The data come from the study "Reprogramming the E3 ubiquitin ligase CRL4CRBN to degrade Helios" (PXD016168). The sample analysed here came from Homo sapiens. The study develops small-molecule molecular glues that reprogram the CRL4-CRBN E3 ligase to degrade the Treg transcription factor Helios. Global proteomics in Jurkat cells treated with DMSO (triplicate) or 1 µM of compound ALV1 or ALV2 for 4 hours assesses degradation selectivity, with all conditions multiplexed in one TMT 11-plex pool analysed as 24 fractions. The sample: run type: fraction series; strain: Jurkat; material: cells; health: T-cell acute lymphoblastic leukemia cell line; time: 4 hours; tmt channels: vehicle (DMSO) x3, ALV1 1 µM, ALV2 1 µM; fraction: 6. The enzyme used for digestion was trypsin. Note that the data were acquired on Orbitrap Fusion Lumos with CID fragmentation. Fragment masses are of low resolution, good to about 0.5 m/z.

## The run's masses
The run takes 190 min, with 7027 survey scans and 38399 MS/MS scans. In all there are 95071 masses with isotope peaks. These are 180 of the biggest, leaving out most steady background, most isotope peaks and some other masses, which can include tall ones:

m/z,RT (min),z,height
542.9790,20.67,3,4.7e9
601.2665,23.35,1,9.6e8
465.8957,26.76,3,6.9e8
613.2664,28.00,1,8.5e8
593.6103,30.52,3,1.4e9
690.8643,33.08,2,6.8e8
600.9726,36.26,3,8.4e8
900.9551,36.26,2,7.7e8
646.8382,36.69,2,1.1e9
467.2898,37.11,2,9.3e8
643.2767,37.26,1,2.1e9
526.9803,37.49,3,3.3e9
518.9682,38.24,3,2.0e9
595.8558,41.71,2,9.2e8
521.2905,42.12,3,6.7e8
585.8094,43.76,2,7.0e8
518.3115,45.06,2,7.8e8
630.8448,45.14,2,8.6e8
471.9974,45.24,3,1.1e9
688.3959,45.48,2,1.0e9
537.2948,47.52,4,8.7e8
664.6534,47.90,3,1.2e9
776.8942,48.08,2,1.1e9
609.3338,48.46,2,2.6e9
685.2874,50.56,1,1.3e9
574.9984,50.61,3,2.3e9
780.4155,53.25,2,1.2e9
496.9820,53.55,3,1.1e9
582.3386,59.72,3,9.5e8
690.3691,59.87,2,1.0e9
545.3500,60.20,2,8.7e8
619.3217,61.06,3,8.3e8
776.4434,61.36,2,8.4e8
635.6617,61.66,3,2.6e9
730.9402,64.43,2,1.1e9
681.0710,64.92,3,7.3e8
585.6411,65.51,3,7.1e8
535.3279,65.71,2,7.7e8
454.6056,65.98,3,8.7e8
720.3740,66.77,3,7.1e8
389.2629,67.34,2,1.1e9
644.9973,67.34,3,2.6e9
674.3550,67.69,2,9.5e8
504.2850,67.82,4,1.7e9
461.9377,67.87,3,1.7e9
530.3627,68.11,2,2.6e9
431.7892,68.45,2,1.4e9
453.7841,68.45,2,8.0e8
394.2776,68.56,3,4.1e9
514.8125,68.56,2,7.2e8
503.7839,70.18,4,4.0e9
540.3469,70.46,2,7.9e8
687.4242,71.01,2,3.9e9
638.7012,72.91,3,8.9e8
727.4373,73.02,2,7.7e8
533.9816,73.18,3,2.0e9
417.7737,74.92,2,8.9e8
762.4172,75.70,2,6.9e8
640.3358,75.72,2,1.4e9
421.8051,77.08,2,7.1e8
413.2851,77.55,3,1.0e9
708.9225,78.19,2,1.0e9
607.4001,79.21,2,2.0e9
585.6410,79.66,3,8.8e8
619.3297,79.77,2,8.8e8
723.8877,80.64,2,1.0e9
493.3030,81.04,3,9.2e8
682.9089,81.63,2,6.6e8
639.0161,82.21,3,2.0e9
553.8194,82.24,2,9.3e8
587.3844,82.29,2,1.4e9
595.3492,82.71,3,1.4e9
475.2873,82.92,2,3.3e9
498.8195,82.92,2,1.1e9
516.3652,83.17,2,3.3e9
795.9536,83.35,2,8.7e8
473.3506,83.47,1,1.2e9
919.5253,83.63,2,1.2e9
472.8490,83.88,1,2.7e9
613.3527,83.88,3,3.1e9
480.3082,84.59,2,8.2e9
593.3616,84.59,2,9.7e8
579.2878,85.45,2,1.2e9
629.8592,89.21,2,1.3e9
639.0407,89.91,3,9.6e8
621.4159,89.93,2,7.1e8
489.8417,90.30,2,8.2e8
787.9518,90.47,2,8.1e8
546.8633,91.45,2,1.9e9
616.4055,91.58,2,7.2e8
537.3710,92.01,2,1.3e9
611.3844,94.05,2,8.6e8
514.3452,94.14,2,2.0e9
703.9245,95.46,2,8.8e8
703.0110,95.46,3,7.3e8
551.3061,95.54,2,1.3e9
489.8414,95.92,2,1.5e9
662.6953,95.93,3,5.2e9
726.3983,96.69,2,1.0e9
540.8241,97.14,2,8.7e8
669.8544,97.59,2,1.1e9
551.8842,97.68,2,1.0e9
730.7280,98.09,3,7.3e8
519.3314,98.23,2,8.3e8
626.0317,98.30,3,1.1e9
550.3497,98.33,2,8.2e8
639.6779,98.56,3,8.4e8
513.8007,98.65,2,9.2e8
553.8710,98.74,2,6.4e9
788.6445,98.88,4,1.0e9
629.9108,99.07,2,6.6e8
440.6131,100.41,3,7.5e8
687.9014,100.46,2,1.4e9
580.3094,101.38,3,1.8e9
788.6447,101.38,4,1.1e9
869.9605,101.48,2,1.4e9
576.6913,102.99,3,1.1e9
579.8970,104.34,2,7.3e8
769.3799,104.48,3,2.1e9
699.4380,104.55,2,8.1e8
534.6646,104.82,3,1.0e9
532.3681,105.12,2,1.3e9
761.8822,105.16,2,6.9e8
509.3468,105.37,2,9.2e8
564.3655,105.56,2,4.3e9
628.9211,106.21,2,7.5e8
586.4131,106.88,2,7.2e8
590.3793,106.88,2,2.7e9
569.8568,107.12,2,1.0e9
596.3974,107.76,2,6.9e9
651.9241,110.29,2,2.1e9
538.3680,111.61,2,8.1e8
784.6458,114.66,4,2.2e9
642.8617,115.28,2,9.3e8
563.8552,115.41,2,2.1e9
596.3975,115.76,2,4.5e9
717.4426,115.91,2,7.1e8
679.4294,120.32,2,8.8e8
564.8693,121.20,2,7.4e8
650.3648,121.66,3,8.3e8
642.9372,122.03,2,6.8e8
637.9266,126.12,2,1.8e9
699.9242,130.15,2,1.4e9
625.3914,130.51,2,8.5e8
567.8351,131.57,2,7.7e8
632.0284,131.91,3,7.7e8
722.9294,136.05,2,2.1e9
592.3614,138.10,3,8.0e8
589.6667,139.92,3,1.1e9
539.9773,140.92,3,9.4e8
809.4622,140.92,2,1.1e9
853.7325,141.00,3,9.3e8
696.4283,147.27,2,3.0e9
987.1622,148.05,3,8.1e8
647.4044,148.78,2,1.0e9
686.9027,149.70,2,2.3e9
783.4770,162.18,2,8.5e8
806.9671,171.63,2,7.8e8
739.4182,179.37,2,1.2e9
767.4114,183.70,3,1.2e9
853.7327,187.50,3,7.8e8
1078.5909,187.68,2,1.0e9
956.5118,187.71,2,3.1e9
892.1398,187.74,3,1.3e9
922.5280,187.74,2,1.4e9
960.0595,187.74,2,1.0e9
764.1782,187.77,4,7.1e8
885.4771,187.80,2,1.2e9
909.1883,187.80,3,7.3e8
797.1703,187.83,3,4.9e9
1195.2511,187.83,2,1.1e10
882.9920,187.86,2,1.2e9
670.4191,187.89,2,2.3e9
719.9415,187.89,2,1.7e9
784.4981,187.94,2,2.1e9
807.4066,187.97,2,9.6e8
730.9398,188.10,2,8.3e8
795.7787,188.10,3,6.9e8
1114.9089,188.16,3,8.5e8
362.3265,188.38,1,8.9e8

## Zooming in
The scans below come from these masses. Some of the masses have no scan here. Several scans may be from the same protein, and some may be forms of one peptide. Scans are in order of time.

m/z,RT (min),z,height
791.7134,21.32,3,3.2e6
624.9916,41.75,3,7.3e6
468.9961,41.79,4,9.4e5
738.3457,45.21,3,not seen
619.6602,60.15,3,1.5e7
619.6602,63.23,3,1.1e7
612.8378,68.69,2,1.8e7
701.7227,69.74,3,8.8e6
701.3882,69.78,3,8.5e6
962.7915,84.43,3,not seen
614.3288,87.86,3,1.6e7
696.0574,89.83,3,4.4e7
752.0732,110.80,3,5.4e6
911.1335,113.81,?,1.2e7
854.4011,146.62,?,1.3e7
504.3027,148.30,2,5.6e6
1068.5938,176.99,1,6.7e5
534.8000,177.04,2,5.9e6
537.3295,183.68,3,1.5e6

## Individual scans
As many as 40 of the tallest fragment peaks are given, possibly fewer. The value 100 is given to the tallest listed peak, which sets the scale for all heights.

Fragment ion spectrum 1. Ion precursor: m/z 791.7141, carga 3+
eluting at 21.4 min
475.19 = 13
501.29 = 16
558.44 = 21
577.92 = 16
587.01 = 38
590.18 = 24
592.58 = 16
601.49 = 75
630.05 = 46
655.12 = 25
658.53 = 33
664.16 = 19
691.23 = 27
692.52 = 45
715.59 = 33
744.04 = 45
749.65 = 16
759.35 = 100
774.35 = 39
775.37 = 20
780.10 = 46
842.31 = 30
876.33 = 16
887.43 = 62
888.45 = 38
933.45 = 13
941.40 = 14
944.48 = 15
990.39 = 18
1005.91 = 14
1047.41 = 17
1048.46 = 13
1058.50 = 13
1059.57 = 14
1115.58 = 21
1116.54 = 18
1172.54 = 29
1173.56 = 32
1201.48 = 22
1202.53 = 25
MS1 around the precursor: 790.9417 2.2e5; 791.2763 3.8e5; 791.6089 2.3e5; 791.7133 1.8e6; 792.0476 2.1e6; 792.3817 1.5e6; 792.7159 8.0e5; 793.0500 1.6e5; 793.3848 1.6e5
ID: (tmt)-EAATTAIGGGGGPGGGGGGATDEGGGR
Assignment confidence: 99%
Protein: Polycomb group protein ASXL1 (ASXL1, Q8IXJ9)
Assigned peaks: y5 = 475.19, y6 +D = 590.18, y7 +T = 691.23, y10 +GGA = 876.33, y11 +G = 933.45, y12 +G = 990.39, y13 +G = 1047.41, y15 +PG = 1201.48, y15++ = 601.49, y16++ +G = 630.05, y17++ +G = 658.53, y19++ +GG = 715.59, y20++ +G = 744.04, b3 +(tmt)-EAA = 501.29, b6 +TTA = 774.35, b7 +I = 887.43, b8 +G = 944.48, b10 +GG = 1058.50, b11 +G = 1115.58, b12 +G = 1172.54, b14++ +PG = 664.16, b15++ +G = 692.52, b17++ +GG = 749.65, b20++ +GGA = 842.31, b6 iso1 = 775.37, b7 iso1 = 888.45, y13 iso1 = 1048.46, b11 iso1 = 1116.54

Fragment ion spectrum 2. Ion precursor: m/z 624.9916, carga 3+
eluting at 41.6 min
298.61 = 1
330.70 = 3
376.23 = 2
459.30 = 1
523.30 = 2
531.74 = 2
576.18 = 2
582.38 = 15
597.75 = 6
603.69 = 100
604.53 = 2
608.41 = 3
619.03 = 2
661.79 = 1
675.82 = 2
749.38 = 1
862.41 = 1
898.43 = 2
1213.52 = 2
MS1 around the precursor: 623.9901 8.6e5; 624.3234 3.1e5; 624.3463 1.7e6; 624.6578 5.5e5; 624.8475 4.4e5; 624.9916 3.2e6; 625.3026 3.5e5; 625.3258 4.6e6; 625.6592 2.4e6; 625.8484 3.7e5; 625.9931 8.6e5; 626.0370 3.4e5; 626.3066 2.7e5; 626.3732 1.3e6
ID: (tmt)-M(ox)LSSAYISDHM(ox)K(tmt)
Assignment confidence: 90%
Protein: Myc-associated zinc finger protein (MAZ, P56270)
Assigned peaks: y1 +K(tmt) = 376.23, y2 +M(ox) = 523.30, y3++ +H = 330.70, y5 +SD = 862.41, b6 = 898.43, b9 +ISD = 1213.52, prec-H2O+++ = 619.03

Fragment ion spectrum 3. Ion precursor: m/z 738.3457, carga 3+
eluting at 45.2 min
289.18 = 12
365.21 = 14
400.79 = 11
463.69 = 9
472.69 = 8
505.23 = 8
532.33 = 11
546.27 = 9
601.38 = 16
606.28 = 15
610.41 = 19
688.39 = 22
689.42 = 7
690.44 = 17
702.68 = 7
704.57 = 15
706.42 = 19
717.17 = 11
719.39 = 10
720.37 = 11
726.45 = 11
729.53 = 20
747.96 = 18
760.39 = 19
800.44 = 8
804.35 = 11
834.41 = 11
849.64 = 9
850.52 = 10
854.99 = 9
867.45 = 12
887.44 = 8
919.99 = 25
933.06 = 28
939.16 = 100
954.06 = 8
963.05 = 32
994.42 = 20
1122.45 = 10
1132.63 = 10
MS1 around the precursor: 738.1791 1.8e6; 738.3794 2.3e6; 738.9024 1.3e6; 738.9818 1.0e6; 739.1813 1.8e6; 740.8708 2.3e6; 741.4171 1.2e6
ID: (tmt)-FSHQASGFQC(cam)DLTTN(deam)NR
Assignment confidence: 95%
Protein: Poly(A) RNA polymerase, mitochondrial (MTPAP, Q9NVV4)
Assigned peaks: y2 +NR = 289.18, y4 +TN(deam) = 505.23, y5 +T = 606.28, y6 +L = 719.39, y7 +D = 834.41, y8 +C(cam) = 994.42, y9 +Q = 1122.45, b3 +(tmt)-FSH = 601.38, b4 +Q = 729.53, b4++ = 365.21, b5 +A = 800.44, b5++ = 400.79, b6 +S = 887.44, b7++ +G = 472.69, b8++ +F = 546.27, b9++ +Q = 610.41, b10++ +C(cam) = 690.44, b11++ +D = 747.96, b12++ +L = 804.35, b13++ +T = 854.99, b15++ +TN(deam) = 963.05, b15-H2O++ = 954.06

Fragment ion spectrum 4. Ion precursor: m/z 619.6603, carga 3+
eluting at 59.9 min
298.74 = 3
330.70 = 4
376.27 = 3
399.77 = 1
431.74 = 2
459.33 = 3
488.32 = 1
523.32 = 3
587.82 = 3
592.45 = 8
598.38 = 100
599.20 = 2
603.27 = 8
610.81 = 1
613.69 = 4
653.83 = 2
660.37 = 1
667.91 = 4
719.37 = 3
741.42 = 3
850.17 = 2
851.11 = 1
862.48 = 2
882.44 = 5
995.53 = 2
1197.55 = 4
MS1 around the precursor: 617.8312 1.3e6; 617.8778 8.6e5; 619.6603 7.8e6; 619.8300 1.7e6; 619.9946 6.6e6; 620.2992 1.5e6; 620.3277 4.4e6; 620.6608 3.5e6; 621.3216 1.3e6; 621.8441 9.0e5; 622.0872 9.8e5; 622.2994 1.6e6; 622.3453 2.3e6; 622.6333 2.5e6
Compared with scan 2, the neutral mass is about 15.99 Da lighter. The peaks in common include that scan's y1, y2, y3++ and y5. Shifted by that mass: that scan's b6 to 882.44, b9 to 1197.55.
ID: (tmt)-MLSSAYISDHM(ox)K(tmt)
Assignment confidence: 99%
Protein: Myc-associated zinc finger protein (MAZ, P56270)
Assigned peaks: y1 +K(tmt) = 376.27, y2 +M(ox) = 523.32, y3 +H = 660.37, y3++ = 330.70, y5 +SD = 862.48, y5++ = 431.74, b5 = 719.37, b6 +Y = 882.44, b7 +I = 995.53, b9 +SD = 1197.55, b10++ +H = 667.91, b11++ +M(ox) = 741.42, prec-H2O+++ = 613.69

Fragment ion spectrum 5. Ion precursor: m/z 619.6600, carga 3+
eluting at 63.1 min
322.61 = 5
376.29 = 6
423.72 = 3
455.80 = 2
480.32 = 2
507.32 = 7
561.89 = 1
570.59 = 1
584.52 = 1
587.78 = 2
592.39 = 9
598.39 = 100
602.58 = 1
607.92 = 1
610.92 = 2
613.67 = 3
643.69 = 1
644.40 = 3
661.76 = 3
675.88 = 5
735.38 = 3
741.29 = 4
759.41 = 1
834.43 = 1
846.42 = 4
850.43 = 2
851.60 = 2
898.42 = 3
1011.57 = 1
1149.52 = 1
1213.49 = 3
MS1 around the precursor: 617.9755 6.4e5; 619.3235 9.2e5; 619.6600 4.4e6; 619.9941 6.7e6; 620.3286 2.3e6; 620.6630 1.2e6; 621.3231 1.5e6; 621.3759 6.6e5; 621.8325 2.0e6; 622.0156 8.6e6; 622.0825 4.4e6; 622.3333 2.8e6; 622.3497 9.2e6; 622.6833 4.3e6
Against scan 2, this peptide measures about 15.99 Da lighter. The peaks in common include that scan's b6, b9 and y1. Moved by the same mass, divided by the ion's charge: that scan's y2 to 507.32, y3++ to 322.61, y5 to 846.42.
ID: (tmt)-M(ox)LSSAYISDHMK(tmt)
Assignment confidence: 99%
Protein: Myc-associated zinc finger protein (MAZ, P56270)
Assigned peaks: y1 +K(tmt) = 376.29, y2 +M = 507.32, y3 +H = 644.40, y3++ = 322.61, y4 +D = 759.41, y5 +S = 846.42, y5++ = 423.72, b5 = 735.38, b6 +Y = 898.42, b7 +I = 1011.57, b9 +SD = 1213.49, b9-H2O++ = 598.39, prec-H2O+++ = 613.67

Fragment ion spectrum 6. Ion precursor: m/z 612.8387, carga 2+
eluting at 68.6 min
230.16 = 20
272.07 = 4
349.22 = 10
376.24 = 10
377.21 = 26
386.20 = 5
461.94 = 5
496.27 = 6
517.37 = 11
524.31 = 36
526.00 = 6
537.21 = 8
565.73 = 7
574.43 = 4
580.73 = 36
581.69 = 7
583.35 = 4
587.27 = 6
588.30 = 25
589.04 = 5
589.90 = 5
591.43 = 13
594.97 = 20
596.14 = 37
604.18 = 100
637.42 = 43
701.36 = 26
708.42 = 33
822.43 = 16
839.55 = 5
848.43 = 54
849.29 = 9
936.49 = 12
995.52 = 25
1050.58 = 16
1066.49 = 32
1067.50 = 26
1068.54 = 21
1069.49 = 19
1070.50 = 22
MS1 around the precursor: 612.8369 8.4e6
ID: (tmt)-FFLANNNR
Assignment confidence: 99%
Protein: Mitochondrial ribosome-associated GTPase 2 (MTG2, Q9H4K7)
Assigned peaks: y4 = 517.37, y5 +A = 588.30, y6 +L = 701.36, y7 +F = 848.43, b1 +(tmt)-F = 377.21, b2 +F = 524.31, b3 +L = 637.42, b4 +A = 708.42, b5 +N = 822.43, b6 +N = 936.49, b7 +N = 1050.58, y2-NH3 = 272.07, y3-NH3 = 386.20, a1 = 349.22, a2 = 496.27, prec-H2O++ = 604.18, y7 iso1 = 849.29

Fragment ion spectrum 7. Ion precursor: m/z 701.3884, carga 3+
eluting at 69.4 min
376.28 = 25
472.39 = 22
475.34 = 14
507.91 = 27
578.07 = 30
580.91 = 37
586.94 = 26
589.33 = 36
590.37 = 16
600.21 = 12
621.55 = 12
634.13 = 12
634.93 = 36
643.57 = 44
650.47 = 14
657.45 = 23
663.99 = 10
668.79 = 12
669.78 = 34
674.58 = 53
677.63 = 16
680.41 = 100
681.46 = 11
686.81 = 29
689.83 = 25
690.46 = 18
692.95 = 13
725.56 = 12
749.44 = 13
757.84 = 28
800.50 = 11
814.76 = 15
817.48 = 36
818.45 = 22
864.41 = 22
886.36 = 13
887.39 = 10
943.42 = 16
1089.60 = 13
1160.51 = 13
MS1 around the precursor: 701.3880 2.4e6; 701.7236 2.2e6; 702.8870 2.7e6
ID: (tmt)-C(cam)M(ox)IVHQGTILDNVK(tmt)
Assignment confidence: 99%
Protein: Transcriptional activator Myb (MYB, P10242)
Assigned peaks: y1 +K(tmt) = 376.28, y2 +V = 475.34, y3 +N = 589.33, y5 +LD = 817.48, y10++ = 677.63, b3 +(tmt)-C(cam)M(ox)I = 650.47, b4 +V = 749.44, b5 +H = 886.36, b8++ +QGT = 586.94, b9++ +I = 643.57, b11++ +LD = 757.84, b12++ +N = 814.76, b13++ +V = 864.41, y5-NH3 = 800.50, b8-H2O++ = 578.07, b6++ or y7-NH3++ = 507.91, y3 iso1 = 590.37, y5 iso1 = 818.45

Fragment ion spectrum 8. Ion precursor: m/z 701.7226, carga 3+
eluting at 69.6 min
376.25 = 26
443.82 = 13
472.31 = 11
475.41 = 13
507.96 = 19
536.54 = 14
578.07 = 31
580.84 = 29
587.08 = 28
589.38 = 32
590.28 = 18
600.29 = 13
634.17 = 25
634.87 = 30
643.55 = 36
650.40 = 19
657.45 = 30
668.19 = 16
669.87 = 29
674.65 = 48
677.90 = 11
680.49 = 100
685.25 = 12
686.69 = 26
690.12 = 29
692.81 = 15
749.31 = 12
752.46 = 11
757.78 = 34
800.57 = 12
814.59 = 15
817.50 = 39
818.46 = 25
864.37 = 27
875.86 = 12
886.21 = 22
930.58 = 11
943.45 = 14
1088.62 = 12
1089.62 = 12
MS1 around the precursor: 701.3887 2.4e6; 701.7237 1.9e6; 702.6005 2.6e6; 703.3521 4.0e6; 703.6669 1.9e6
ID: (tmt)-C(cam)M(ox)IVHQGTILDNVK(tmt) picked at isotope +1
Assignment confidence: 98%
Protein: Transcriptional activator Myb (MYB, P10242)
Assigned peaks: y1 +K(tmt) = 376.25, y2 +V = 475.41, y3 +N = 589.38, y5 +LD = 817.50, y6 +I = 930.58, y8 +GT = 1088.62, b3 +(tmt)-C(cam)M(ox)I = 650.40, b4 +V = 749.31, b5++ +H = 443.82, b8++ +QGT = 587.08, b9++ +I = 643.55, b11++ +LD = 757.78, b12++ +N = 814.59, b8-H2O++ = 578.07, b6++ or y7-NH3++ = 507.96, b7++ or y8-NH3++ = 536.54, y5 iso1 = 818.46

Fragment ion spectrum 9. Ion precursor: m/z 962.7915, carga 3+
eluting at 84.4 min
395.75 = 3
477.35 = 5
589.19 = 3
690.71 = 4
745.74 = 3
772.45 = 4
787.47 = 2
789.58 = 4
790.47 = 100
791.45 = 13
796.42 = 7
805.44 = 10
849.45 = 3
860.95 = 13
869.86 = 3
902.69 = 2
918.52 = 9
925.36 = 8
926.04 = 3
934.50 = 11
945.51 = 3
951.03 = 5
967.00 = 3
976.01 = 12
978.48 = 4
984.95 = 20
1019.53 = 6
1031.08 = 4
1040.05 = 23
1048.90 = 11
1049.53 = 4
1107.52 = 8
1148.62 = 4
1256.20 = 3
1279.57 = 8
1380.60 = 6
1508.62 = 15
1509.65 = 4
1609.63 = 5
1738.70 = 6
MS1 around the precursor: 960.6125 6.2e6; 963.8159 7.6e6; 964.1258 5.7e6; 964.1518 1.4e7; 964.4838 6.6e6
ID: (tmt)-PFM(ox)LDEEGDTQTEETQPSETK(tmt)
Assignment confidence: 98%
Protein: Eukaryotic translation initiation factor 2 subunit 2 (EIF2S2, P20042)
Assigned peaks: y2 +TK(tmt) = 477.35, y5 +PSE = 790.47, y5++ = 395.75, y6 +Q = 918.52, y8 +ET = 1148.62, b5 = 849.45, b6 +E = 978.48, b7 +E = 1107.52, b9 +GD = 1279.57, b10 +T = 1380.60, b10++ = 690.71, b11 +Q = 1508.62, b12 +T = 1609.63, b12++ = 805.44, b13 +E = 1738.70, b13++ = 869.86, b14++ +E = 934.50, b15++ +T = 984.95, b16++ +Q = 1048.90, b20++ = 1256.20, y5-H2O = 772.45, b13-H2O++ = 860.95, b14-H2O++ = 925.36, b15-H2O++ = 976.01, b16-H2O++ = 1040.05, y5 iso1 = 791.45, b11 iso1 = 1509.65

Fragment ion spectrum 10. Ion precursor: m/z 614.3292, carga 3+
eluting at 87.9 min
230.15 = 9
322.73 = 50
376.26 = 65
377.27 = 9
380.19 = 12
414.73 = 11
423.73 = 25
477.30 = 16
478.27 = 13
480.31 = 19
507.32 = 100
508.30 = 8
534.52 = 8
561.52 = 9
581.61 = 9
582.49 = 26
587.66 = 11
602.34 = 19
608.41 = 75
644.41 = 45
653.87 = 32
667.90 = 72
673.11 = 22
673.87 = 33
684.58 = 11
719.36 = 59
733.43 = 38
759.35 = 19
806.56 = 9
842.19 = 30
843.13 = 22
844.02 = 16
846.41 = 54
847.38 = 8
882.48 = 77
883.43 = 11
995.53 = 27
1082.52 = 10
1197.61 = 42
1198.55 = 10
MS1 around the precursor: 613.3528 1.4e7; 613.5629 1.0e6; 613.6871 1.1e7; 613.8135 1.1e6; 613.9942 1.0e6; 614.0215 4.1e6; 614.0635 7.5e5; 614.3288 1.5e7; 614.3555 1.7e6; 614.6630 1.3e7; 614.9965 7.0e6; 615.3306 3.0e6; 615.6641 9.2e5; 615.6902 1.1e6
Against scan 5, this peptide measures about 15.99 Da lighter. Shared peaks include scan 5's y1, y2, y3, y3++, y4, y5 and y5++. Shifted by that mass: scan 5's b5 to 719.36, b6 to 882.48, b7 to 995.53, b9 to 1197.61.
ID: (tmt)-MLSSAYISDHMK(tmt)
Assignment confidence: 99%
Protein: Myc-associated zinc finger protein (MAZ, P56270)
Assigned peaks: y1 +K(tmt) = 376.26, y2 +M = 507.32, y3 +H = 644.41, y3++ = 322.73, y4 +D = 759.35, y4++ = 380.19, y5 +S = 846.41, y5++ = 423.73, y6++ +I = 480.31, y10++ = 684.58, b5 = 719.36, b6 +Y = 882.48, b7 +I = 995.53, b8 +S = 1082.52, b9 +D = 1197.61, b10++ +H = 667.90, b11++ +M = 733.43, prec-H2O+++ = 608.41, y1 iso1 = 377.27, y2 iso1 = 508.30, y5 iso1 = 847.38, b6 iso1 = 883.43, b9 iso1 = 1198.55

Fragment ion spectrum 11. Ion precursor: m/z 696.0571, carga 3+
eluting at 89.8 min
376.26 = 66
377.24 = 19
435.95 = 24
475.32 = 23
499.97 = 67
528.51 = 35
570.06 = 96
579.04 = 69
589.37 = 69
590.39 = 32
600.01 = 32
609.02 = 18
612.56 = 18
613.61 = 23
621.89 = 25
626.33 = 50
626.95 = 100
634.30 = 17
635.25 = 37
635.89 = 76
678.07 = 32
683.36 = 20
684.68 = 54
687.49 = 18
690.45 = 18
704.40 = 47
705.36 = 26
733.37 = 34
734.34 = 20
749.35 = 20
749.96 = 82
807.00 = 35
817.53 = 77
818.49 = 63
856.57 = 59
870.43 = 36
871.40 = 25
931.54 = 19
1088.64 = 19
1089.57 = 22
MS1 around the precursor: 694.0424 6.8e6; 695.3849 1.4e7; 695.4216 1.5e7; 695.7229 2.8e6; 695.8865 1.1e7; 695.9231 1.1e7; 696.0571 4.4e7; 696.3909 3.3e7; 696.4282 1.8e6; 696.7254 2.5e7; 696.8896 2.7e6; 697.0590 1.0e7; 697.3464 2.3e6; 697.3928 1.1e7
Compared with scan 7, the neutral mass is about 15.99 Da lighter. The peaks in common include that scan's y1, y2, y3 and y5. Shifted by that mass, divided by the ion's charge: scan 7's b3 to 634.30, b4 to 733.37, b5 to 870.43, b8++ to 579.04, b9++ to 635.25.
ID: (tmt)-C(cam)MIVHQGTILDNVK(tmt)
Assignment confidence: 99%
Protein: Transcriptional activator Myb (MYB, P10242)
Assigned peaks: y1 +K(tmt) = 376.26, y2 +V = 475.32, y3 +N = 589.37, y4 +D = 704.40, y5 +L = 817.53, y8 +GTI = 1088.64, y9++ +Q = 609.02, b3 +(tmt)-C(cam)MI = 634.30, b4 +V = 733.37, b5 +H = 870.43, b5++ = 435.95, b6++ +Q = 499.97, b7++ +G = 528.51, b8++ +T = 579.04, b9++ +I = 635.25, b11++ +LD = 749.35, b10-NH3++ or b10-H2O++ = 683.36, y1 iso1 = 377.24, y3 iso1 = 590.39, y4 iso1 = 705.36, b4 iso1 = 734.34, b5 iso1 = 871.40

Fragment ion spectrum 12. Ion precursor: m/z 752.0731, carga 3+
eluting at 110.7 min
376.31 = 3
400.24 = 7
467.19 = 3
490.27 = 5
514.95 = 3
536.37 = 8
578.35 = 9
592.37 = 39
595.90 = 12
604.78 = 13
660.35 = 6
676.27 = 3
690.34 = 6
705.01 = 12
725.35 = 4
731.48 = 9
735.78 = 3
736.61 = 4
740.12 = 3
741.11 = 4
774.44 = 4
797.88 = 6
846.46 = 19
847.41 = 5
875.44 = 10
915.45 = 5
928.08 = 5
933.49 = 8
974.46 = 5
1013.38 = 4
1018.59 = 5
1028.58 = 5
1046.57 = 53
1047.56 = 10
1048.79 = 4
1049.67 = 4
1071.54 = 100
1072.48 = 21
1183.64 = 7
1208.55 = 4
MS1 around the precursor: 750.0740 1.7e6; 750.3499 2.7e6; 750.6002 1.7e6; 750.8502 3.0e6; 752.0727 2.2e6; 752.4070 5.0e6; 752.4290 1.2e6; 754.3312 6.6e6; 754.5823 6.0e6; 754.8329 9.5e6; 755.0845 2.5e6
ID: (tmt)-AVPSFDSLHPVTNPITSSR
Assignment confidence: 99%
Protein: Polycomb group protein ASXL1 (ASXL1, Q8IXJ9)
Assigned peaks: y6 = 660.35, y7 +N = 774.44, y8 +T = 875.44, y9 +V = 974.46, y10 +P = 1071.54, y10++ = 536.37, y11 +H = 1208.55, y11++ = 604.78, y13++ +SL = 705.01, y17++ = 928.08, b2 +(tmt)-AV = 400.24, b5 +PSF = 731.48, b7 +DS = 933.49, b8 +L = 1046.57, b9 +H = 1183.64, b9++ = 592.37, b11++ +PV = 690.34, b12++ +T = 741.11, b13++ +N = 797.88, y11-H2O++ = 595.90, b7-H2O = 915.45, b8-H2O = 1028.58, a8 = 1018.59, b6 or b14++ = 846.46, b8 iso1 = 1047.56, y10 iso1 = 1072.48

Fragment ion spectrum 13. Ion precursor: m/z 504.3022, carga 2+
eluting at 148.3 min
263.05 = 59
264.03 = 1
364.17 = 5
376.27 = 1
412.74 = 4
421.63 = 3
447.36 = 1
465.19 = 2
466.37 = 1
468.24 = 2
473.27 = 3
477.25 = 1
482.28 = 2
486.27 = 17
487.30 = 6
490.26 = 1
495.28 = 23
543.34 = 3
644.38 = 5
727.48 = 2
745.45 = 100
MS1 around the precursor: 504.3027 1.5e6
ID: (tmt)-LTVTTPF
Assignment confidence: 95%
Protein: Transcriptional activator Myb (MYB, P10242)
Assigned peaks: y2 +PF = 263.05, y3 +T = 364.17, y4 +T = 465.19, b3 +(tmt)-LTV = 543.34, b4 +T = 644.38, b5 +T = 745.45, b5-H2O = 727.48, prec-H2O++ = 495.28

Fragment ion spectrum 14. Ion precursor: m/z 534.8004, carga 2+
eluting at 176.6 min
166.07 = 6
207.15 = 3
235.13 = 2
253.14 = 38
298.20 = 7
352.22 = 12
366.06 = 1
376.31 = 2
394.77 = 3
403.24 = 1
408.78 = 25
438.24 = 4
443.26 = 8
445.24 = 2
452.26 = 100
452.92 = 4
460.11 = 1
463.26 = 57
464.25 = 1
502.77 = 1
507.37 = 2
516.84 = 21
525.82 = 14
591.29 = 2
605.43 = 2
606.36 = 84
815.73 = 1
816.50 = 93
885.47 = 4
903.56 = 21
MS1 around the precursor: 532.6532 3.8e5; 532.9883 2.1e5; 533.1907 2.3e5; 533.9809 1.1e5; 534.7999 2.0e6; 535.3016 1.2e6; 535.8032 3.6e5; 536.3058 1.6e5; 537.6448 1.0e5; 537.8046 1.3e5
ID: (tmt)-ASFAPISF
Assignment confidence: 99%
Protein: Splicing factor, suppressor of white-apricot homolog (SFSWAP, Q12872)
Assigned peaks: y1 +F = 166.07, y2 +S = 253.14, y4 +PI = 463.26, b4 = 606.36, b6 +PI = 816.50, b7 +S = 903.56, y2-H2O = 235.13, y4-H2O = 445.24, b7-H2O = 885.47, a3 = 507.37, prec-H2O++ = 525.82, y4 iso1 = 464.25

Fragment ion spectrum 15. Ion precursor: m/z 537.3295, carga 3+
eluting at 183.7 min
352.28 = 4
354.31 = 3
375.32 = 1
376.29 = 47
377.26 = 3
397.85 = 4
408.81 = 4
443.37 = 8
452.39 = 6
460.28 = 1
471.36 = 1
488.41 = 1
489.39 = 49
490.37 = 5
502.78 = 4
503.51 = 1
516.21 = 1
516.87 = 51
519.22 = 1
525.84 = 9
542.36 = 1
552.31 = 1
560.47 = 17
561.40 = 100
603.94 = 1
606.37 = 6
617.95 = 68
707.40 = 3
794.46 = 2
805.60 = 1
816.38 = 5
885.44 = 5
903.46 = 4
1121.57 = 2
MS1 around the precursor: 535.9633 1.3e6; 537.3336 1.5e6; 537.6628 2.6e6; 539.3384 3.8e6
Relative to scan 14, the neutral mass is about 541.38 Da heavier. The peaks in common include scan 14's b4, b6 and b7. Shifted by that mass: that scan's y1 to 707.40 (y4 here), y2 to 794.46 (y5 here).
ID: (tmt)-ASFAPISFAIK(tmt)
Assignment confidence: 99%
Protein: Splicing factor, suppressor of white-apricot homolog (SFSWAP, Q12872)
Assigned peaks: y1 +K(tmt) = 376.29, y2 +I = 489.39, y3 +A = 560.47, y4 +F = 707.40, y4++ = 354.31, y5 +S = 794.46, y5++ = 397.85, y7++ +PI = 502.78, b4 = 606.37, b5++ +P = 352.28, b6 +I = 816.38, b6++ = 408.81, b7 +S = 903.46, b7++ = 452.39, b8++ +F = 525.84, b9 +A = 1121.57, b9++ = 561.40, b10++ +I = 617.95, b7-H2O = 885.44, b7-H2O++ = 443.37, b8-H2O++ = 516.87, y1 iso1 = 377.26, y2 iso1 = 490.37

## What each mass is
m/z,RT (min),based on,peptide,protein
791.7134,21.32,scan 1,(tmt)-EAATTAIGGGGGPGGGGGGATDEGGGR,ASXL1
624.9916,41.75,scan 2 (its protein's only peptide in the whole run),(tmt)-M(ox)LSSAYISDHM(ox)K(tmt),MAZ (rests on one peptide)
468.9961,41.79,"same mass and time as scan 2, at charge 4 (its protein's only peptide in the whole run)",(tmt)-M(ox)LSSAYISDHM(ox)K(tmt),MAZ (rests on one peptide)
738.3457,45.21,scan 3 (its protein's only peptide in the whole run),(tmt)-FSHQASGFQC(cam)DLTTN(deam)NR,MTPAP (rests on one peptide)
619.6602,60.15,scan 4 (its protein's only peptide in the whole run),(tmt)-MLSSAYISDHM(ox)K(tmt),MAZ (rests on one peptide)
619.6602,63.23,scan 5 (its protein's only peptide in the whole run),(tmt)-M(ox)LSSAYISDHMK(tmt),MAZ (rests on one peptide)
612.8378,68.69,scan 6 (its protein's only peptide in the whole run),(tmt)-FFLANNNR,MTG2 (rests on one peptide)
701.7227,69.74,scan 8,(tmt)-C(cam)M(ox)IVHQGTILDNVK(tmt) picked at isotope +1,MYB
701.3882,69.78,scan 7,(tmt)-C(cam)M(ox)IVHQGTILDNVK(tmt),MYB
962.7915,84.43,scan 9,(tmt)-PFM(ox)LDEEGDTQTEETQPSETK(tmt),EIF2S2
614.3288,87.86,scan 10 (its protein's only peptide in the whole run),(tmt)-MLSSAYISDHMK(tmt),MAZ (rests on one peptide)
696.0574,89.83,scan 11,(tmt)-C(cam)MIVHQGTILDNVK(tmt),MYB
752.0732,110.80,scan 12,(tmt)-AVPSFDSLHPVTNPITSSR,ASXL1
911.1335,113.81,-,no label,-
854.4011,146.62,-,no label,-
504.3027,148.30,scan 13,(tmt)-LTVTTPF,MYB
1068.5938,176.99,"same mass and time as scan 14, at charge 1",(tmt)-ASFAPISF,SFSWAP
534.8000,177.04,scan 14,(tmt)-ASFAPISF,SFSWAP
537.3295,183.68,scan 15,(tmt)-ASFAPISFAIK(tmt),SFSWAP

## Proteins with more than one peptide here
- Scans 1 and 12: 2 peptides of Polycomb group protein ASXL1 (ASXL1, Q8IXJ9). These scans cover residues 635-661 and 1206-1224 of its 1541 residues.
- Scans 7, 8, 11 and 13: 2 peptides of Transcriptional activator Myb (MYB, P10242). These scans cover residues 374-387 and 429-435 of its 640 residues.
- Scans 14 and 15: 2 peptides of Splicing factor, suppressor of white-apricot homolog (SFSWAP, Q12872). These scans cover residues 574-584 of its 951 residues.